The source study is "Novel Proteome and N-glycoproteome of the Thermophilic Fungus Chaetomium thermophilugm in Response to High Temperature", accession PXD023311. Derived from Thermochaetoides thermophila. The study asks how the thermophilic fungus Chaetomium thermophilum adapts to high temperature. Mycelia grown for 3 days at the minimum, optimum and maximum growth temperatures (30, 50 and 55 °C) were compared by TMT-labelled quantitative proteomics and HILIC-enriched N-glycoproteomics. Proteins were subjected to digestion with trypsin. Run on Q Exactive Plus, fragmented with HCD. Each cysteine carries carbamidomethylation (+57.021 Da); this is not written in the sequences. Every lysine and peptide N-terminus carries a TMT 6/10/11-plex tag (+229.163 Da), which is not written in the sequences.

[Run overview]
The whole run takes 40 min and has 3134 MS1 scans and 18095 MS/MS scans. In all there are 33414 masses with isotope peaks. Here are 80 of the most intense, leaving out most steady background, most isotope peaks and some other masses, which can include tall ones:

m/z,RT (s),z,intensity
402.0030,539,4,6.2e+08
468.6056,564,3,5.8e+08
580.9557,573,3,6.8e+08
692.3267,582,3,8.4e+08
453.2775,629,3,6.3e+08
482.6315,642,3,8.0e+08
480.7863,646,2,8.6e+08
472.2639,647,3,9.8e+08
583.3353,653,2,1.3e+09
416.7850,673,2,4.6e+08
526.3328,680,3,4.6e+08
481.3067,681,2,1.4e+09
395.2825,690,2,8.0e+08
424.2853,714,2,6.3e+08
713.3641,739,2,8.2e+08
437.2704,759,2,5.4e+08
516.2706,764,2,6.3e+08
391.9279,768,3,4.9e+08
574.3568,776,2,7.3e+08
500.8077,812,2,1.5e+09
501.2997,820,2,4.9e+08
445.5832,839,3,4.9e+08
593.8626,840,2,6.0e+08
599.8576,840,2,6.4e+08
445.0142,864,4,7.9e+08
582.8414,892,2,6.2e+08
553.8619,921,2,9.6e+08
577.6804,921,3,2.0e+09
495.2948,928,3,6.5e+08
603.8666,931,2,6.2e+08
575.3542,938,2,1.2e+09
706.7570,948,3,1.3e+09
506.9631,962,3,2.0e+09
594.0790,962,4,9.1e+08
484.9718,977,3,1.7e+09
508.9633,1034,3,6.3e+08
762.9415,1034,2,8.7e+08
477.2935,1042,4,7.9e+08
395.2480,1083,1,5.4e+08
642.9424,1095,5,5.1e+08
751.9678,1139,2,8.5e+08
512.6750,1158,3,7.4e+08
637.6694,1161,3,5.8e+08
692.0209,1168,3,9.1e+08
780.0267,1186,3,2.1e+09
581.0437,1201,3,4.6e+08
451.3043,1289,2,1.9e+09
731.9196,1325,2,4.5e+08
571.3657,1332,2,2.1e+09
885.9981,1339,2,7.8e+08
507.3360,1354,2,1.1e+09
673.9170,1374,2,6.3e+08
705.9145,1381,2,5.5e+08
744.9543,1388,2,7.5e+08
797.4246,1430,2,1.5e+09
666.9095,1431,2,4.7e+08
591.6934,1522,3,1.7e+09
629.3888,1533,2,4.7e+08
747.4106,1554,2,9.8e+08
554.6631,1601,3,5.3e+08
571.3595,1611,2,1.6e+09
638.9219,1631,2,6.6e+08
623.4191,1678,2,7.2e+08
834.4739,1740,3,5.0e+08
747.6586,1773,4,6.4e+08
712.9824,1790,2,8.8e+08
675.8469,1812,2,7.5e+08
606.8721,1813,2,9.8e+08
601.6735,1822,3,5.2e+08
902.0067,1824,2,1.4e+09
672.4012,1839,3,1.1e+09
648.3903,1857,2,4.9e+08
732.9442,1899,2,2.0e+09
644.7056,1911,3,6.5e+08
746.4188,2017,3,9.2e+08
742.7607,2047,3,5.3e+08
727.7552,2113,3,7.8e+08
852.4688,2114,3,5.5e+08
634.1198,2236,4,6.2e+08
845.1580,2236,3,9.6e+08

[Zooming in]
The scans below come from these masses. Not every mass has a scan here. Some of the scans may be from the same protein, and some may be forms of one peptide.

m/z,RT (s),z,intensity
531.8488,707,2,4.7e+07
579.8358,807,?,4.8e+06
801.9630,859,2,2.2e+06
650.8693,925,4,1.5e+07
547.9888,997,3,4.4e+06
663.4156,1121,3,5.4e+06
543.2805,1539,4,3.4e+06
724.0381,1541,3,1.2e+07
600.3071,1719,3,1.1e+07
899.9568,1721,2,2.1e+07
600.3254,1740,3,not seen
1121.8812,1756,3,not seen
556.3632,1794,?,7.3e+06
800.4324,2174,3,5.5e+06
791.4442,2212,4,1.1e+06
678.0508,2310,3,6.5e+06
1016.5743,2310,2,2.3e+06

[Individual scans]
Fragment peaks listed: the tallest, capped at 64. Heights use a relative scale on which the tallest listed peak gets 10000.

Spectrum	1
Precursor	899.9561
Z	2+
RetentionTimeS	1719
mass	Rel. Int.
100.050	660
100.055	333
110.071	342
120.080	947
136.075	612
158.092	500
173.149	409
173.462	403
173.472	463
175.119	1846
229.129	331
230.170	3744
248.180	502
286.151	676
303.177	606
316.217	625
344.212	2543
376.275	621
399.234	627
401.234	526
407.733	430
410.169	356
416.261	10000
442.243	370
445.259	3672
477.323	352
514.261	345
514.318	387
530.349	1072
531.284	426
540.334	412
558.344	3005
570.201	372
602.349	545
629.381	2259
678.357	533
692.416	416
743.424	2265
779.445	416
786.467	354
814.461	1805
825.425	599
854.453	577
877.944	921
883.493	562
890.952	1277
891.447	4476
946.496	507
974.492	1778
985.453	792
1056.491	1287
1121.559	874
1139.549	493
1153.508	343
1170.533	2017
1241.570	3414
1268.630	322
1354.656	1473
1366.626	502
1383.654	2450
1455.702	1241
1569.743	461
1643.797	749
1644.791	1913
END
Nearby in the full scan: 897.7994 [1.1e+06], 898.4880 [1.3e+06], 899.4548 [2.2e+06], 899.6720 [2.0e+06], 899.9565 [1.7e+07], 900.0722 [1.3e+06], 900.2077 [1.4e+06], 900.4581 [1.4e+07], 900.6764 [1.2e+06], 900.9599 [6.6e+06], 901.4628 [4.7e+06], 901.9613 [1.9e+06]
Peptide call: NTIANACFFDLGAR 99%
From: Mannan endo-1,6-alpha-mannosidase (CTHT_0020800, G0S3F2, Chaetomium thermophilum)
Annotated peaks:
175.119,y1
303.177,y3
416.261,y4
531.284,y5
678.357,y6
825.425,y7
985.453,y8
1056.491,y9
1170.533,y10
1241.570,y11
1354.656,y12
1455.702,y13
344.212,b1
445.259,b2
558.344,b3
629.381,b4
743.424,b5
814.461,b6
974.492,b7
1121.559,b8
1268.630,b9
1383.654,b10
158.092,y1-NH3
229.129,y2-NH3
286.151,y3-NH3
399.234,y4-NH3
514.261,y5-NH3
1153.508,y10-NH3
540.334,b3-H2O
1366.626,b10-NH3
316.217,a1
530.349,a3
786.467,a6
946.496,a7
890.952,parent-H2O²⁺
891.447,parent-NH3²⁺
410.169,internal FFD
570.201,internal CFFD
120.080,immonium F
230.170,intact tag

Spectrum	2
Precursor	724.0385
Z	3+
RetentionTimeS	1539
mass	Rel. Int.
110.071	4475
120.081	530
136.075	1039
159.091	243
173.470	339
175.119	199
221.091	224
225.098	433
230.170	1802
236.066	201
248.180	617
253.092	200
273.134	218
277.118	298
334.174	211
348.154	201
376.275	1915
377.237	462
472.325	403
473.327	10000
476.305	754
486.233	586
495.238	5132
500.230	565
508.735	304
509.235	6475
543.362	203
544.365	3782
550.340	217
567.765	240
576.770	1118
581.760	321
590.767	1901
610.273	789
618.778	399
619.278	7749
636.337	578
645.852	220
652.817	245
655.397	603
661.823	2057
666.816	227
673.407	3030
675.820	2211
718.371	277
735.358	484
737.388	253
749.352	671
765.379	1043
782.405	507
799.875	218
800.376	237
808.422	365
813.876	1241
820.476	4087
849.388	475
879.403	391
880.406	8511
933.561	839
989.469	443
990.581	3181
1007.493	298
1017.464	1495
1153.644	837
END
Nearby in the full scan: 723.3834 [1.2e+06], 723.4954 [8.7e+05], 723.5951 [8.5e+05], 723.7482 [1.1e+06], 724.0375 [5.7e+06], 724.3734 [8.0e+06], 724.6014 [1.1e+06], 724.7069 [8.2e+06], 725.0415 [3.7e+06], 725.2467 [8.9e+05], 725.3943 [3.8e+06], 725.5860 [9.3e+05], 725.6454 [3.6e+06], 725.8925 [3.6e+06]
Peptide call: FVCEDHYGLFEAPK 99%
From: Protein-serine/threonine kinase (CTHT_0013820, G0S1J5, Chaetomium thermophilum)
Annotated peaks:
376.275,y1
473.327,y2
544.365,y3
673.407,y4
820.476,y5
933.561,y6
990.581,y7
1153.644,y8
645.852,y9²⁺
377.237,b1
476.305,b2
636.337,b3
765.379,b4
880.406,b5
1017.464,b6
509.235,b6²⁺
590.767,b7²⁺
619.278,b8²⁺
675.820,b9²⁺
749.352,b10²⁺
813.876,b11²⁺
849.388,b12²⁺
655.397,y4-H2O
500.230,b6-H2O²⁺
581.760,b7-H2O²⁺
610.273,b8-H2O²⁺
666.816,b9-H2O²⁺
737.388,a4
989.469,a6
221.091,internal YG
225.098,internal DH-CO
253.092,internal DH
277.118,internal FE
334.174,internal YGL
348.154,internal FEA
110.071,immonium H
120.081,immonium F
136.075,immonium Y
230.170,intact tag

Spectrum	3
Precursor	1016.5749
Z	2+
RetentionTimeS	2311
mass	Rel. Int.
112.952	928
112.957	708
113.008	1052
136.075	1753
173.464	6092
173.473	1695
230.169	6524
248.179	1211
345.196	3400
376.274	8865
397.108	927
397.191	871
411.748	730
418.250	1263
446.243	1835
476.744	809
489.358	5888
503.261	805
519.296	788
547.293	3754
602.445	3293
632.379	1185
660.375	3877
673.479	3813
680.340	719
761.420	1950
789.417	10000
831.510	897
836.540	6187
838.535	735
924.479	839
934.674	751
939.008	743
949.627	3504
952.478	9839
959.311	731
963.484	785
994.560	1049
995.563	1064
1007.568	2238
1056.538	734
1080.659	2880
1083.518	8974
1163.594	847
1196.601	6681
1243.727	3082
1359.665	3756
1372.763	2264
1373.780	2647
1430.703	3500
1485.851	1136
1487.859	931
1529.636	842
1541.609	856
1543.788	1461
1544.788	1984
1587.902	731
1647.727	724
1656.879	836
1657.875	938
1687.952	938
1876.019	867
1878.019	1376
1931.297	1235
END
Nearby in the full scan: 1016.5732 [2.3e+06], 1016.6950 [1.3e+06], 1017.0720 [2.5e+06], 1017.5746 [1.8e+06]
Peptide call: DTTLEYMIYALLK 99%
From: 3-ketoacyl-CoA thiolase-like protein (CTHT_0064710, G0SG18, Chaetomium thermophilum)
Annotated peaks:
376.274,y1
489.358,y2
602.445,y3
673.479,y4
836.540,y5
949.627,y6
1080.659,y7
1243.727,y8
1372.763,y9
1485.851,y10
1687.952,y12
345.196,b1
446.243,b2
547.293,b3
660.375,b4
789.417,b5
952.478,b6
1083.518,b7
1196.601,b8
1359.665,b9
1430.703,b10
1543.788,b11
1656.879,b12
418.250,a2
519.296,a3
632.379,a4
761.420,a5
924.479,a6
1007.568,parent-H2O²⁺
136.075,immonium Y
230.169,intact tag
1544.788,b11 isotope
1657.875,b12 isotope

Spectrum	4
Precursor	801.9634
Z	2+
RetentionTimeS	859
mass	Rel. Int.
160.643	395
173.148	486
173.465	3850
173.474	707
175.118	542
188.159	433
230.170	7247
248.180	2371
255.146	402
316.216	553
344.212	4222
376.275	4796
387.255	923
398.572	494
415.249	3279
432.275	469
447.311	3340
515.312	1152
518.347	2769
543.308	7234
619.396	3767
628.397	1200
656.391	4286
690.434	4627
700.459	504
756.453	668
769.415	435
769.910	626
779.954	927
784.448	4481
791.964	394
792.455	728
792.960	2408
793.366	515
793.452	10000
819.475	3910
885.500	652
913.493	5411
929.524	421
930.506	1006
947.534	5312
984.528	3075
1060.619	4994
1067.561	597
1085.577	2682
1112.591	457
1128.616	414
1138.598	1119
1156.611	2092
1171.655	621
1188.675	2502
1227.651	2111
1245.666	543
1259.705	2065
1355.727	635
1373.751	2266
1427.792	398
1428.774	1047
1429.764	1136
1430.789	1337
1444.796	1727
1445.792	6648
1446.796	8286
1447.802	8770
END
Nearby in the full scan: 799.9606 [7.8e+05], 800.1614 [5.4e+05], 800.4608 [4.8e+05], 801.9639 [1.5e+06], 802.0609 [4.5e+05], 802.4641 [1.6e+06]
Peptide call: NAQLQEATAAK 99%
From: Putative kinesin family protein (CTHT_0004430, G0RZW3, Chaetomium thermophilum)
Annotated peaks:
376.275,y1
447.311,y2
518.347,y3
619.396,y4
690.434,y5
819.475,y6
947.534,y7
1060.619,y8
1188.675,y9
1259.705,y10
344.212,b1
415.249,b2
543.308,b3
656.391,b4
784.448,b5
913.493,b6
984.528,b7
1085.577,b8
1156.611,b9
1227.651,b10
929.524,y7-H2O
930.506,y7-NH3
1171.655,y9-NH3
1067.561,b8-H2O
1138.598,b9-H2O
316.216,a1
387.255,a2
515.312,a3
628.397,a4
756.453,a5
885.500,a6
1128.616,a9
792.960,parent-H2O²⁺
793.452,parent-NH3²⁺
230.170,intact tag

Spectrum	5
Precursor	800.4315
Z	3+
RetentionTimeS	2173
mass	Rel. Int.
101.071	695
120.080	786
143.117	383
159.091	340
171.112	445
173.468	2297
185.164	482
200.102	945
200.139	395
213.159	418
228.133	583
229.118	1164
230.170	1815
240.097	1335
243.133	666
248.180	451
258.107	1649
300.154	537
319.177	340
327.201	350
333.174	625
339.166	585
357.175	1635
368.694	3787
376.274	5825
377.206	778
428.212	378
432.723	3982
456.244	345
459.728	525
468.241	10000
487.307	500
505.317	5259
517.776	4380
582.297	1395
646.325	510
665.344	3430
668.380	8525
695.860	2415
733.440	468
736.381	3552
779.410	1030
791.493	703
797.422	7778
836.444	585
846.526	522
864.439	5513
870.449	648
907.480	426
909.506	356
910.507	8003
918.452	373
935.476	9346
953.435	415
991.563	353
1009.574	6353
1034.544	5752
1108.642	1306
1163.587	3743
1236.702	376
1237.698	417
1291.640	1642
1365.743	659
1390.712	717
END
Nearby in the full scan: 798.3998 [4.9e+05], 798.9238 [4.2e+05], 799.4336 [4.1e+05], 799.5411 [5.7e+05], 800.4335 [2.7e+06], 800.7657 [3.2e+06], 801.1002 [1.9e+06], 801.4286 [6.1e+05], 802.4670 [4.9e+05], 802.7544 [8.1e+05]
Peptide call: SNSFAQAVEQVVLEYEK 99%
From: Putative kinesin family protein (CTHT_0004430, G0RZW3, Chaetomium thermophilum)
Annotated peaks:
376.274,y1
505.317,y2
668.380,y3
797.422,y4
910.507,y5
1009.574,y6
1108.642,y7
1236.702,y8
1365.743,y9
665.344,b4
736.381,b5
864.439,b6
935.476,b7
1034.544,b8
1163.587,b9
1291.640,b10
1390.712,b11
487.307,y2-H2O
779.410,y4-H2O
991.563,y6-H2O
918.452,b7-NH3
836.444,a6
907.480,a7
143.117,internal AV-CO
171.112,internal AV
185.164,internal VL-CO
200.102,internal AQ
200.139,internal QV-CO
213.159,internal VL
228.133,internal QV
229.118,internal VE
240.097,internal EQ-H2O
243.133,internal LE
258.107,internal EQ
300.154,internal AVE
327.201,internal QVV
339.166,internal VEQ-H2O
357.175,internal VEQ
428.212,internal QAVE
456.244,internal VEQV
101.071,immonium Q
120.080,immonium F
230.170,intact tag
1237.698,y8 isotope

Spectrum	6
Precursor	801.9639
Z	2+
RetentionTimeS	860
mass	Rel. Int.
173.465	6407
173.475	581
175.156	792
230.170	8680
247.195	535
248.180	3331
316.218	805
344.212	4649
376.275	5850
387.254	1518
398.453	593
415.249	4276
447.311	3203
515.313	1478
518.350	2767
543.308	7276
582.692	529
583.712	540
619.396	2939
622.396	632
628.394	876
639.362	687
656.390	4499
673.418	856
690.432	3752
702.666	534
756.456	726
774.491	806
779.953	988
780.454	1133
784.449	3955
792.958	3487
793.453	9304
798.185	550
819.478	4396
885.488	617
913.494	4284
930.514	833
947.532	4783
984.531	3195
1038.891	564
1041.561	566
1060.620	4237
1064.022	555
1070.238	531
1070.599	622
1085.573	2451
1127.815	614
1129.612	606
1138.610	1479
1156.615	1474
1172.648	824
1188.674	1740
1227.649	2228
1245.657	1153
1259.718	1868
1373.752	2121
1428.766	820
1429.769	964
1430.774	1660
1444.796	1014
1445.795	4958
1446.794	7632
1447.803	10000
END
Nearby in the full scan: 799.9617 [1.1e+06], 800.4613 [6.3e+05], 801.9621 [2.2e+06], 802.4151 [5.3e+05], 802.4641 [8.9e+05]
The same precursor as scan 4 and at about the same time. Recurring here: scan 4's y3, y4, y5, y6, y7, y8, y9 and y10.
Peptide call: NAQLQEATAAK 99%
From: Putative kinesin family protein (CTHT_0004430, G0RZW3, Chaetomium thermophilum)
Annotated peaks:
376.275,y1
447.311,y2
518.350,y3
619.396,y4
690.432,y5
819.478,y6
947.532,y7
1060.620,y8
1188.674,y9
1259.718,y10
344.212,b1
415.249,b2
543.308,b3
656.390,b4
784.449,b5
913.494,b6
984.531,b7
1085.573,b8
1156.615,b9
1227.649,b10
930.514,y7-NH3
639.362,b4-NH3
1138.610,b9-H2O
316.218,a1
387.254,a2
515.313,a3
628.394,a4
756.456,a5
792.958,parent-H2O²⁺
793.453,parent-NH3²⁺
230.170,intact tag

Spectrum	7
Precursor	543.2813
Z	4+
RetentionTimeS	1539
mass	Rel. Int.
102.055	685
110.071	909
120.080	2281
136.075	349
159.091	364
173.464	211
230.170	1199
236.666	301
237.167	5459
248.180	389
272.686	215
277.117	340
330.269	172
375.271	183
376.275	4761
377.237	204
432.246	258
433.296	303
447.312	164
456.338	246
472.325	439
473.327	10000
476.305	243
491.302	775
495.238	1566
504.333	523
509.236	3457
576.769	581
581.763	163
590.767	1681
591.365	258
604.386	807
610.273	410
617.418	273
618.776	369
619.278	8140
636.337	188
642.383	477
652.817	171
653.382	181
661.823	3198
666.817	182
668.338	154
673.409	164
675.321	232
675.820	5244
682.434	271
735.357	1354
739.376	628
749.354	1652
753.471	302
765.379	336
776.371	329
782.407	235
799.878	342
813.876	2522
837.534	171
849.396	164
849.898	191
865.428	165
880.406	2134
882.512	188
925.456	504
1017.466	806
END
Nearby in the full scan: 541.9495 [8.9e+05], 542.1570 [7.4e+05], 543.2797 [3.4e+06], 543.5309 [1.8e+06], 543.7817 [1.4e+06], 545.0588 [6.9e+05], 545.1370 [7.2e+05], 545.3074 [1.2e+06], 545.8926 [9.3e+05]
Same neutral mass as scan 2, in a different charge state and at about the same time. Recurring here: scan 2's b8²⁺, b9²⁺, b10²⁺, b11²⁺, b12²⁺, y1, y2 and y4.
Peptide call: FVCEDHYGLFEAPK 99%
From: Protein-serine/threonine kinase (CTHT_0013820, G0S1J5, Chaetomium thermophilum)
Annotated peaks:
376.275,y1
473.327,y2
237.167,y2²⁺
272.686,y3²⁺
673.409,y4
377.237,b1
476.305,b2
636.337,b3
765.379,b4
880.406,b5
1017.466,b6
509.236,b6²⁺
590.767,b7²⁺
619.278,b8²⁺
675.820,b9²⁺
749.354,b10²⁺
813.876,b11²⁺
849.396,b12²⁺
581.763,b7-H2O²⁺
610.273,b8-H2O²⁺
666.817,b9-H2O²⁺
277.117,internal FE
102.055,immonium E
110.071,immonium H
120.080,immonium F
136.075,immonium Y
230.170,intact tag
849.898,b12²⁺ isotope

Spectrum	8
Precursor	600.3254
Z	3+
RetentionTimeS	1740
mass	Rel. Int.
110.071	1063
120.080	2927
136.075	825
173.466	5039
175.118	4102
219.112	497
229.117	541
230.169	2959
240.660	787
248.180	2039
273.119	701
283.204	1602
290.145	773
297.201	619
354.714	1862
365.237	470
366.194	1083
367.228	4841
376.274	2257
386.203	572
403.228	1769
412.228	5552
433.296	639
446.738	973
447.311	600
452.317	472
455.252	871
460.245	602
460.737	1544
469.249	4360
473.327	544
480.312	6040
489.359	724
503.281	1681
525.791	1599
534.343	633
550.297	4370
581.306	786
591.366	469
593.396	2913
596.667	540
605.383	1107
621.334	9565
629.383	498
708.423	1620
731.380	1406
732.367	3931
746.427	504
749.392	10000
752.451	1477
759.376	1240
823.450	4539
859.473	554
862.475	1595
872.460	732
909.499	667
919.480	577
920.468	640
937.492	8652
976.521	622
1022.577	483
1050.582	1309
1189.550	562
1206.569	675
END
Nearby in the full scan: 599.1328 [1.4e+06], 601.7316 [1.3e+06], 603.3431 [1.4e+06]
Peptide call: HLIDN[+0.9840]NIQAFLDR 99%
From: Protein-serine/threonine kinase (CTHT_0013820, G0S1J5, Chaetomium thermophilum)
Annotated peaks:
175.118,y1
290.145,y2
403.228,y3
550.297,y4
621.334,y5
749.392,y6
862.475,y7
976.521,y8
1206.569,y10
367.228,b1
480.312,b2
240.660,b2²⁺
593.396,b3
297.201,b3²⁺
708.423,b4
354.714,b4²⁺
823.450,b5
412.228,b5²⁺
937.492,b6
469.249,b6²⁺
1050.582,b7
525.791,b7²⁺
273.119,y2-NH3
386.203,y3-NH3
731.380,y6-H2O
732.367,y6-NH3
366.194,y6-H2O²⁺
1189.550,y10-NH3
919.480,b6-H2O
920.468,b6-NH3
460.245,b6-H2O²⁺
460.737,b6-NH3²⁺
581.306,b8-NH3²⁺
452.317,a2
909.499,a6
1022.577,a7
219.112,internal AF
229.117,internal ID
110.071,immonium H
120.080,immonium F
230.169,intact tag

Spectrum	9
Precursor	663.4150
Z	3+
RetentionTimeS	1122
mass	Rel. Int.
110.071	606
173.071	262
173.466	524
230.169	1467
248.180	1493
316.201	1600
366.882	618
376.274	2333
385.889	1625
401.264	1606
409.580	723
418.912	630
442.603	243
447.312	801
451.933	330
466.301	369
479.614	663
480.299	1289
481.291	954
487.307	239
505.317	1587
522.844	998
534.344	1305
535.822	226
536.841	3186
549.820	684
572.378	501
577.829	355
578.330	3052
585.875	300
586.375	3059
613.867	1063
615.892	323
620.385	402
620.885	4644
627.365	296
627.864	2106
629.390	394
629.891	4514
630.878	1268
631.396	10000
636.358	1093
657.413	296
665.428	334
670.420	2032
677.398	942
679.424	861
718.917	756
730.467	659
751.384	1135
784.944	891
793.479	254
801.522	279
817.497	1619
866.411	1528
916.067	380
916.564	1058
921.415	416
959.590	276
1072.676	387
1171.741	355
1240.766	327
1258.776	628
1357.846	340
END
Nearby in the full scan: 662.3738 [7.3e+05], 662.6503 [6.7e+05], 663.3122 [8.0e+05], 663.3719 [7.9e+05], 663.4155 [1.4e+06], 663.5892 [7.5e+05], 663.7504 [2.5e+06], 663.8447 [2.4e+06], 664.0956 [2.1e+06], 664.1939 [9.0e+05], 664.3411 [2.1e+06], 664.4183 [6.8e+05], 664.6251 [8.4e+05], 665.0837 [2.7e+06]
Peptide call: KVDGTLVSVPSAK 99%
From: RNA cytidine acetyltransferase (NAT10, G0S273, Chaetomium thermophilum)
Annotated peaks:
376.274,y1
447.312,y2
534.344,y3
631.396,y4
316.201,y4²⁺
730.467,y5
817.497,y6
916.564,y7
801.522,b3
401.264,b3²⁺
959.590,b5
480.299,b5²⁺
1072.676,b6
536.841,b6²⁺
1171.741,b7
586.375,b7²⁺
1258.776,b8
629.891,b8²⁺
1357.846,b9
679.424,b9²⁺
1240.766,b8-H2O
620.885,b8-H2O²⁺
670.420,b9-H2O²⁺
657.413,parent-H2O³⁺
230.169,intact tag

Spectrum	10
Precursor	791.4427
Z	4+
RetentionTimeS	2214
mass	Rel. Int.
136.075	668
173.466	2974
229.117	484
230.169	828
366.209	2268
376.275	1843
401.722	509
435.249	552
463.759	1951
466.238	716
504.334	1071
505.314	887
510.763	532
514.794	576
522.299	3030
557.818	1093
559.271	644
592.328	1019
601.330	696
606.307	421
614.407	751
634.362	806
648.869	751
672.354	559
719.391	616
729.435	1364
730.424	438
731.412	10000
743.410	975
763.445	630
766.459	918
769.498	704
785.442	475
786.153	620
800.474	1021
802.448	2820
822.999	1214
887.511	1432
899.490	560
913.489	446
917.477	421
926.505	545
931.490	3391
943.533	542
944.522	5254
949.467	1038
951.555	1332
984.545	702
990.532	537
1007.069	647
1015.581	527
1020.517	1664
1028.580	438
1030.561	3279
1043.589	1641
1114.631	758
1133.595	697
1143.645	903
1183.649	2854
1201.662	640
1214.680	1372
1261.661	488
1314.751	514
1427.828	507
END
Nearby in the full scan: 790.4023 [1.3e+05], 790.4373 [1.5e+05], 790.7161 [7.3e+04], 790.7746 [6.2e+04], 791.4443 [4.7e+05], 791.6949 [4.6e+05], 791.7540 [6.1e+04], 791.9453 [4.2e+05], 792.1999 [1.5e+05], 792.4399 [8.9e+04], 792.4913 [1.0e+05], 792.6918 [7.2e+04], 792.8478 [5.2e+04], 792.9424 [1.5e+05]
Peptide call: FNDLTEALQQEIAKIDEEIQK 99%
From: Nucleoporin NUP49 (NUP49, G0S4X2, Chaetomium thermophilum)
Annotated peaks:
376.275,y1
504.334,y2
990.532,y6
766.459,y9²⁺
822.999,y10²⁺
887.511,y11²⁺
951.555,y12²⁺
1015.581,y13²⁺
606.307,b3
719.391,b4
1020.517,b7
1133.595,b8
1261.661,b9
1030.561,b14²⁺
729.435,y4-NH3
1007.069,y13-NH3²⁺
230.169,intact tag

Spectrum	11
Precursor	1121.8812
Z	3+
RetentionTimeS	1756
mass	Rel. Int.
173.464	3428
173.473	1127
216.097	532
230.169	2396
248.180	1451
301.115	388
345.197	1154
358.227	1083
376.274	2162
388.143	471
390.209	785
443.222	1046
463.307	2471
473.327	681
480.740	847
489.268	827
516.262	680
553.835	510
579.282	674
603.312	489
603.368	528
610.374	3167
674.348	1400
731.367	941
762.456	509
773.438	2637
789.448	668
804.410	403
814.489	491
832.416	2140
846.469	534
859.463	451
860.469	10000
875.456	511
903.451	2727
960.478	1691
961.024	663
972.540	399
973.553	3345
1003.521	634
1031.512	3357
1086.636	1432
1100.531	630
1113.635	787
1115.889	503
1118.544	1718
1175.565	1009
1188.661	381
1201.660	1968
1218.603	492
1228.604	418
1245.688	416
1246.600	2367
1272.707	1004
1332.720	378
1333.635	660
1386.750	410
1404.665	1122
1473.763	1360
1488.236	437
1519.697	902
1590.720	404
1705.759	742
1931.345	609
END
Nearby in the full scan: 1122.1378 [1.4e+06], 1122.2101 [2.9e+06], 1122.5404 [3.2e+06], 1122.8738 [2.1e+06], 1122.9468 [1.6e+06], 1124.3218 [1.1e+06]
Peptide call: QMGGAGTAGASGASADADGQSNADLISYFSK 90%
From: Nucleoporin NUP49 (NUP49, G0S4X2, Chaetomium thermophilum)
Annotated peaks:
376.274,y1
463.307,y2
610.374,y3
773.438,y4
860.469,y5
973.553,y6
1086.636,y7
1201.660,y8
1272.707,y9
1386.750,y10
1473.763,y11
358.227,b1
489.268,b2
603.312,b4
674.348,b5
731.367,b6
832.416,b7
903.451,b8
960.478,b9
1031.512,b10
1118.544,b11
1175.565,b12
1246.600,b13
1333.635,b14
1404.665,b15
1519.697,b16
1590.720,b17
1705.759,b18
1100.531,b11-H2O
875.456,a8
1003.521,a10
1218.603,a13
216.097,internal QS
301.115,internal DGQ
388.143,internal DGQS
230.169,intact tag

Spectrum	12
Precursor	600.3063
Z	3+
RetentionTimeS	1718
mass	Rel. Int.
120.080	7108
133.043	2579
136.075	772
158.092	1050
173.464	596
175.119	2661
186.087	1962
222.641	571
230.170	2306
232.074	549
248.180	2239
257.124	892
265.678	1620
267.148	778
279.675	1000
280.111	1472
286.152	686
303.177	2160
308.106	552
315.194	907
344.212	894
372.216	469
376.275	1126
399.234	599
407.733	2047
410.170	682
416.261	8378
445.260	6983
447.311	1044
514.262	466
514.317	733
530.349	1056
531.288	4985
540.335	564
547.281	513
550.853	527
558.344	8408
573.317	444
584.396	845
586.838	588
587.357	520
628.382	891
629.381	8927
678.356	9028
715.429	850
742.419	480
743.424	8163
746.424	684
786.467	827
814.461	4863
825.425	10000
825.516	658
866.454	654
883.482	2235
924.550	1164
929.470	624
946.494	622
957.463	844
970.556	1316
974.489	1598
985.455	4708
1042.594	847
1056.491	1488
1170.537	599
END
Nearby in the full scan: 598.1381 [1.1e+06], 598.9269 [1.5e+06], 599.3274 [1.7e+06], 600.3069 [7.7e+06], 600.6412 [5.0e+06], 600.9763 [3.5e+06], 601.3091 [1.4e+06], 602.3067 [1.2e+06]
Same neutral mass as scan 1, in a different charge state and at about the same time. Shared peaks include that scan's y3, y4, y5, y6, y7, y8, y9 and y10.
Peptide call: NTIANACFFDLGAR 99%
From: Mannan endo-1,6-alpha-mannosidase (CTHT_0020800, G0S3F2, Chaetomium thermophilum)
Annotated peaks:
175.119,y1
303.177,y3
416.261,y4
531.288,y5
678.356,y6
825.425,y7
985.455,y8
1056.491,y9
1170.537,y10
344.212,b1
445.260,b2
558.344,b3
629.381,b4
743.424,b5
814.461,b6
974.489,b7
158.092,y1-NH3
286.152,y3-NH3
399.234,y4-NH3
514.262,y5-NH3
540.335,b3-H2O
957.463,b7-NH3
530.349,a3
715.429,a5
786.467,a6
946.494,a7
186.087,internal AN
232.074,internal AC
257.124,internal ANA
280.111,internal CF-CO
308.106,internal CF
410.170,internal FFD
120.080,immonium F
133.043,immonium C(cam)
230.170,intact tag

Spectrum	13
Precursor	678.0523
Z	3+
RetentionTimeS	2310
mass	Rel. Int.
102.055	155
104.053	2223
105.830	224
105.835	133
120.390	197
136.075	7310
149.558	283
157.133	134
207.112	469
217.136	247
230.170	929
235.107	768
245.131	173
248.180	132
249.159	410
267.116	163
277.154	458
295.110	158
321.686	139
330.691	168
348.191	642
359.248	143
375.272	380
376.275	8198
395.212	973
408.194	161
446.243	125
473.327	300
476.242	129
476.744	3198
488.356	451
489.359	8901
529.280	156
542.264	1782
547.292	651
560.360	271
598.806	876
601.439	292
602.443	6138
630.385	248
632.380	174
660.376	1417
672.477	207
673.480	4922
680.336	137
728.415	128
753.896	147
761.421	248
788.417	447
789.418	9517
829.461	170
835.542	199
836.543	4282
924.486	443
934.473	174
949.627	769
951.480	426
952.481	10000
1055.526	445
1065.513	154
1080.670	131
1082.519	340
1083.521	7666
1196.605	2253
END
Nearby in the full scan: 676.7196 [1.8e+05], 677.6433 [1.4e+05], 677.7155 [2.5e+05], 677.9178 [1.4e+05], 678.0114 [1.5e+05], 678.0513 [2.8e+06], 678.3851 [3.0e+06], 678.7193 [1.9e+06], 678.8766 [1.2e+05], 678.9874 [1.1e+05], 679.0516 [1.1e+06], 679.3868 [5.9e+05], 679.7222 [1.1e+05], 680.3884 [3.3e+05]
Same neutral mass as scan 3, in a different charge state and at about the same time. Shared peaks include scan 3's b8, y1, y2, y3, y4, y5, y6 and y7.
Peptide call: DTTLEYMIYALLK 99%
From: 3-ketoacyl-CoA thiolase-like protein (CTHT_0064710, G0SG18, Chaetomium thermophilum)
Annotated peaks:
376.275,y1
489.359,y2
602.443,y3
673.480,y4
836.543,y5
949.627,y6
1080.670,y7
446.243,b2
547.292,b3
660.376,b4
789.418,b5
952.481,b6
1083.521,b7
1196.605,b8
359.248,y1-NH3
529.280,b3-H2O
934.473,b6-H2O
1065.513,b7-H2O
632.380,a4
761.421,a5
924.486,a6
1055.526,a7
207.112,internal YA-CO
217.136,internal MI-CO
235.107,internal YA
245.131,internal MI
249.159,internal IY-CO
267.116,internal YM-CO
277.154,internal IY
295.110,internal YM
348.191,internal IYA
408.194,internal YMI
102.055,immonium E
104.053,immonium M
136.075,immonium Y
230.170,intact tag

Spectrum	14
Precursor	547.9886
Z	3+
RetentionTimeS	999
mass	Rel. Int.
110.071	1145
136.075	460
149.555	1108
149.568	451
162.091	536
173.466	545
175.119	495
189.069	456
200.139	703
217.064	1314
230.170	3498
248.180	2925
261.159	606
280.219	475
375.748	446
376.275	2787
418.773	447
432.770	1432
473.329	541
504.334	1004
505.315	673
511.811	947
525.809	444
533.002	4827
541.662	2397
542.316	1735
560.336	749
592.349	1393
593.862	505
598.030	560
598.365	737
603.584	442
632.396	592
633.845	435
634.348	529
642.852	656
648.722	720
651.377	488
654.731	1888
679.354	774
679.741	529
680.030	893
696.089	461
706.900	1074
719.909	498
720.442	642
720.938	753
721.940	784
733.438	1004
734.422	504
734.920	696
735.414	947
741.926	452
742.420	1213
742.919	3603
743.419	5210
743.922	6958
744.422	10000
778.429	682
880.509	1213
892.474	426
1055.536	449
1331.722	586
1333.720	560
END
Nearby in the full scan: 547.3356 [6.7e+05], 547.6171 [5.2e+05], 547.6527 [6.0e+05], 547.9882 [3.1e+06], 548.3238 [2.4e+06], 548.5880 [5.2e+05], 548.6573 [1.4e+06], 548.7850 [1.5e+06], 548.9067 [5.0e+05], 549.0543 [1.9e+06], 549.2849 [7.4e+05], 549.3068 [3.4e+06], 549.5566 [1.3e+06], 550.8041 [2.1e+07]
Peptide call: KYNWSEK 90%
From: Ribosomal protein L37 (CTHT_0011850, G0S101, Chaetomium thermophilum)
Annotated peaks:
376.275,y1
505.315,y2
592.349,y3
778.429,y4
892.474,y5
1055.536,y6
375.748,b2²⁺
432.770,b3²⁺
525.809,b4²⁺
633.845,b6²⁺
542.316,parent-NH3³⁺
136.075,immonium Y
230.170,intact tag
634.348,b6²⁺ isotope

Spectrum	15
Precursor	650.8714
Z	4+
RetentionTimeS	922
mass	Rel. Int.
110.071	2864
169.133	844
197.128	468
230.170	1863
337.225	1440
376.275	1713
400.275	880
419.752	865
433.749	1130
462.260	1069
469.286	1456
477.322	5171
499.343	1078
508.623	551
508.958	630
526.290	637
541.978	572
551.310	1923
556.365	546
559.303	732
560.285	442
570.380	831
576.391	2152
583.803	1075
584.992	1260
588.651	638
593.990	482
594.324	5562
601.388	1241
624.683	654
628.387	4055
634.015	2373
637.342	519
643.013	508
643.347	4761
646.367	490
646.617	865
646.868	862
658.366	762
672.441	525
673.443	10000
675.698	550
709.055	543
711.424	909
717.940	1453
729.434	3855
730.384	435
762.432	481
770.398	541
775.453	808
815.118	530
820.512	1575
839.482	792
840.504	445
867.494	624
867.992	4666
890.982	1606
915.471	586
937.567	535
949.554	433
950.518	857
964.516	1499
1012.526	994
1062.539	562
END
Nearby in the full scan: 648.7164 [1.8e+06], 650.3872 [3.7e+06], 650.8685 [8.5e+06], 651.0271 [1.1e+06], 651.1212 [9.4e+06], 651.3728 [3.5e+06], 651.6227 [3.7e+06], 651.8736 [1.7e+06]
Peptide call: AVVETHGQDKQEFPVTK 99%
From: Protein-serine/threonine kinase (CTHT_0013820, G0S1J5, Chaetomium thermophilum)
Annotated peaks:
376.275,y1
477.322,y2
576.391,y3
673.443,y4
337.225,y4²⁺
820.512,y5
949.554,y6
717.940,y8²⁺
775.453,y9²⁺
839.482,y10²⁺
867.992,y11²⁺
624.683,y12³⁺
658.366,y13³⁺
400.275,b2
499.343,b3
628.387,b4
729.434,b5
433.749,b6²⁺
462.260,b7²⁺
526.290,b8²⁺
583.803,b9²⁺
762.432,b10²⁺
508.623,b10³⁺
551.310,b11³⁺
890.982,b12²⁺
594.324,b12³⁺
964.516,b13²⁺
643.347,b13³⁺
675.698,b14³⁺
711.424,b5-H2O
646.367,parent-H2O⁴⁺
646.617,parent-NH3⁴⁺
867.494,parent³⁺
169.133,internal PV-CO
197.128,internal PV
110.071,immonium H
230.170,intact tag
508.958,b10³⁺ isotope
646.868,parent-NH3⁴⁺ isotope
Looks chimeric with: QSNPNLEPPAAPQK (3+, m/z 650.36): b3 559.303, y3 601.388, b5 770.398, y7 937.567, b7 1012.526

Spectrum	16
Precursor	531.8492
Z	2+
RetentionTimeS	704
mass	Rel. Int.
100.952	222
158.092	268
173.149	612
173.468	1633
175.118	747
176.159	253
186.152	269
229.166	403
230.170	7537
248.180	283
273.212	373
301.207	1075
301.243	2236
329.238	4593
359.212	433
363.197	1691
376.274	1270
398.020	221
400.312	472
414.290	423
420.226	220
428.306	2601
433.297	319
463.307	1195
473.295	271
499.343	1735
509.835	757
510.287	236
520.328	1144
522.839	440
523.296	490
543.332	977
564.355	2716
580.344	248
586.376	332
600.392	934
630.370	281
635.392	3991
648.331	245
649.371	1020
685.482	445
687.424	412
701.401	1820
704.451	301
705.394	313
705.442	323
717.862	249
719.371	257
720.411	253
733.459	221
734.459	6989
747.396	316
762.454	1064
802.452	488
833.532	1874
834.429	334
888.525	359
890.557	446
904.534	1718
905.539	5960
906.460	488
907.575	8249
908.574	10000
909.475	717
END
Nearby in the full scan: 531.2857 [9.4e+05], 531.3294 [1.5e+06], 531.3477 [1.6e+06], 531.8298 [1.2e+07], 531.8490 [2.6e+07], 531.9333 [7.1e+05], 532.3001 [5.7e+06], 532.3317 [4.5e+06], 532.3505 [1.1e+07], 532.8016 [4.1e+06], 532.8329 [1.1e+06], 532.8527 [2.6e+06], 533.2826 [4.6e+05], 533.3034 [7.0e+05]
Peptide call: unidentified

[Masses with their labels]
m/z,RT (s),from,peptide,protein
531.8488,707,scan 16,no label,-
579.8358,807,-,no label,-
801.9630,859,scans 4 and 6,NAQLQEATAAK,Putative kinesin family protein (G0RZW3)
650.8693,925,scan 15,AVVETHGQDKQEFPVTK,Protein-serine/threonine kinase (G0S1J5)
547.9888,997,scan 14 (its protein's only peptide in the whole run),KYNWSEK,Ribosomal protein L37 (G0S101) (rests on one peptide)
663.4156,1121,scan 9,KVDGTLVSVPSAK,NAT10
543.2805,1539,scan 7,FVCEDHYGLFEAPK,Protein-serine/threonine kinase (G0S1J5)
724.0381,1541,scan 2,FVCEDHYGLFEAPK,Protein-serine/threonine kinase (G0S1J5)
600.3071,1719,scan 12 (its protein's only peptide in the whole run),NTIANACFFDLGAR,"Mannan endo-1,6-alpha-mannosidase (G0S3F2) (rests on one peptide)"
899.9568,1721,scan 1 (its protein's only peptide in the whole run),NTIANACFFDLGAR,"Mannan endo-1,6-alpha-mannosidase (G0S3F2) (rests on one peptide)"
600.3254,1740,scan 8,HLIDN[+0.9840]NIQAFLDR,Protein-serine/threonine kinase (G0S1J5)
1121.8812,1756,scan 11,QMGGAGTAGASGASADADGQSNADLISYFSK,NUP49
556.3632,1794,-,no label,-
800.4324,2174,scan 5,SNSFAQAVEQVVLEYEK,Putative kinesin family protein (G0RZW3)
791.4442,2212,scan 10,FNDLTEALQQEIAKIDEEIQK,NUP49
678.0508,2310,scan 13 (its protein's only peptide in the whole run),DTTLEYMIYALLK,3-ketoacyl-CoA thiolase-like protein (G0SG18) (rests on one peptide)
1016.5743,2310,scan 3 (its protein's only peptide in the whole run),DTTLEYMIYALLK,3-ketoacyl-CoA thiolase-like protein (G0SG18) (rests on one peptide)

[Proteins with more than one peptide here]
- Scans 2, 7, 8 and 15: 3 peptides of Protein-serine/threonine kinase (CTHT_0013820, G0S1J5, Chaetomium thermophilum). These scans cover residues 235-247, 299-312 and 344-360 of its 464 residues.
- Scans 4, 5 and 6: 2 peptides of Putative kinesin family protein (CTHT_0004430, G0RZW3, Chaetomium thermophilum). These scans cover residues 552-568 and 1632-1642 of its 1851 residues.
- Scans 10 and 11: 2 peptides of Nucleoporin NUP49 (NUP49, G0S4X2, Chaetomium thermophilum). These scans cover residues 241-261 and 347-377 of its 470 residues.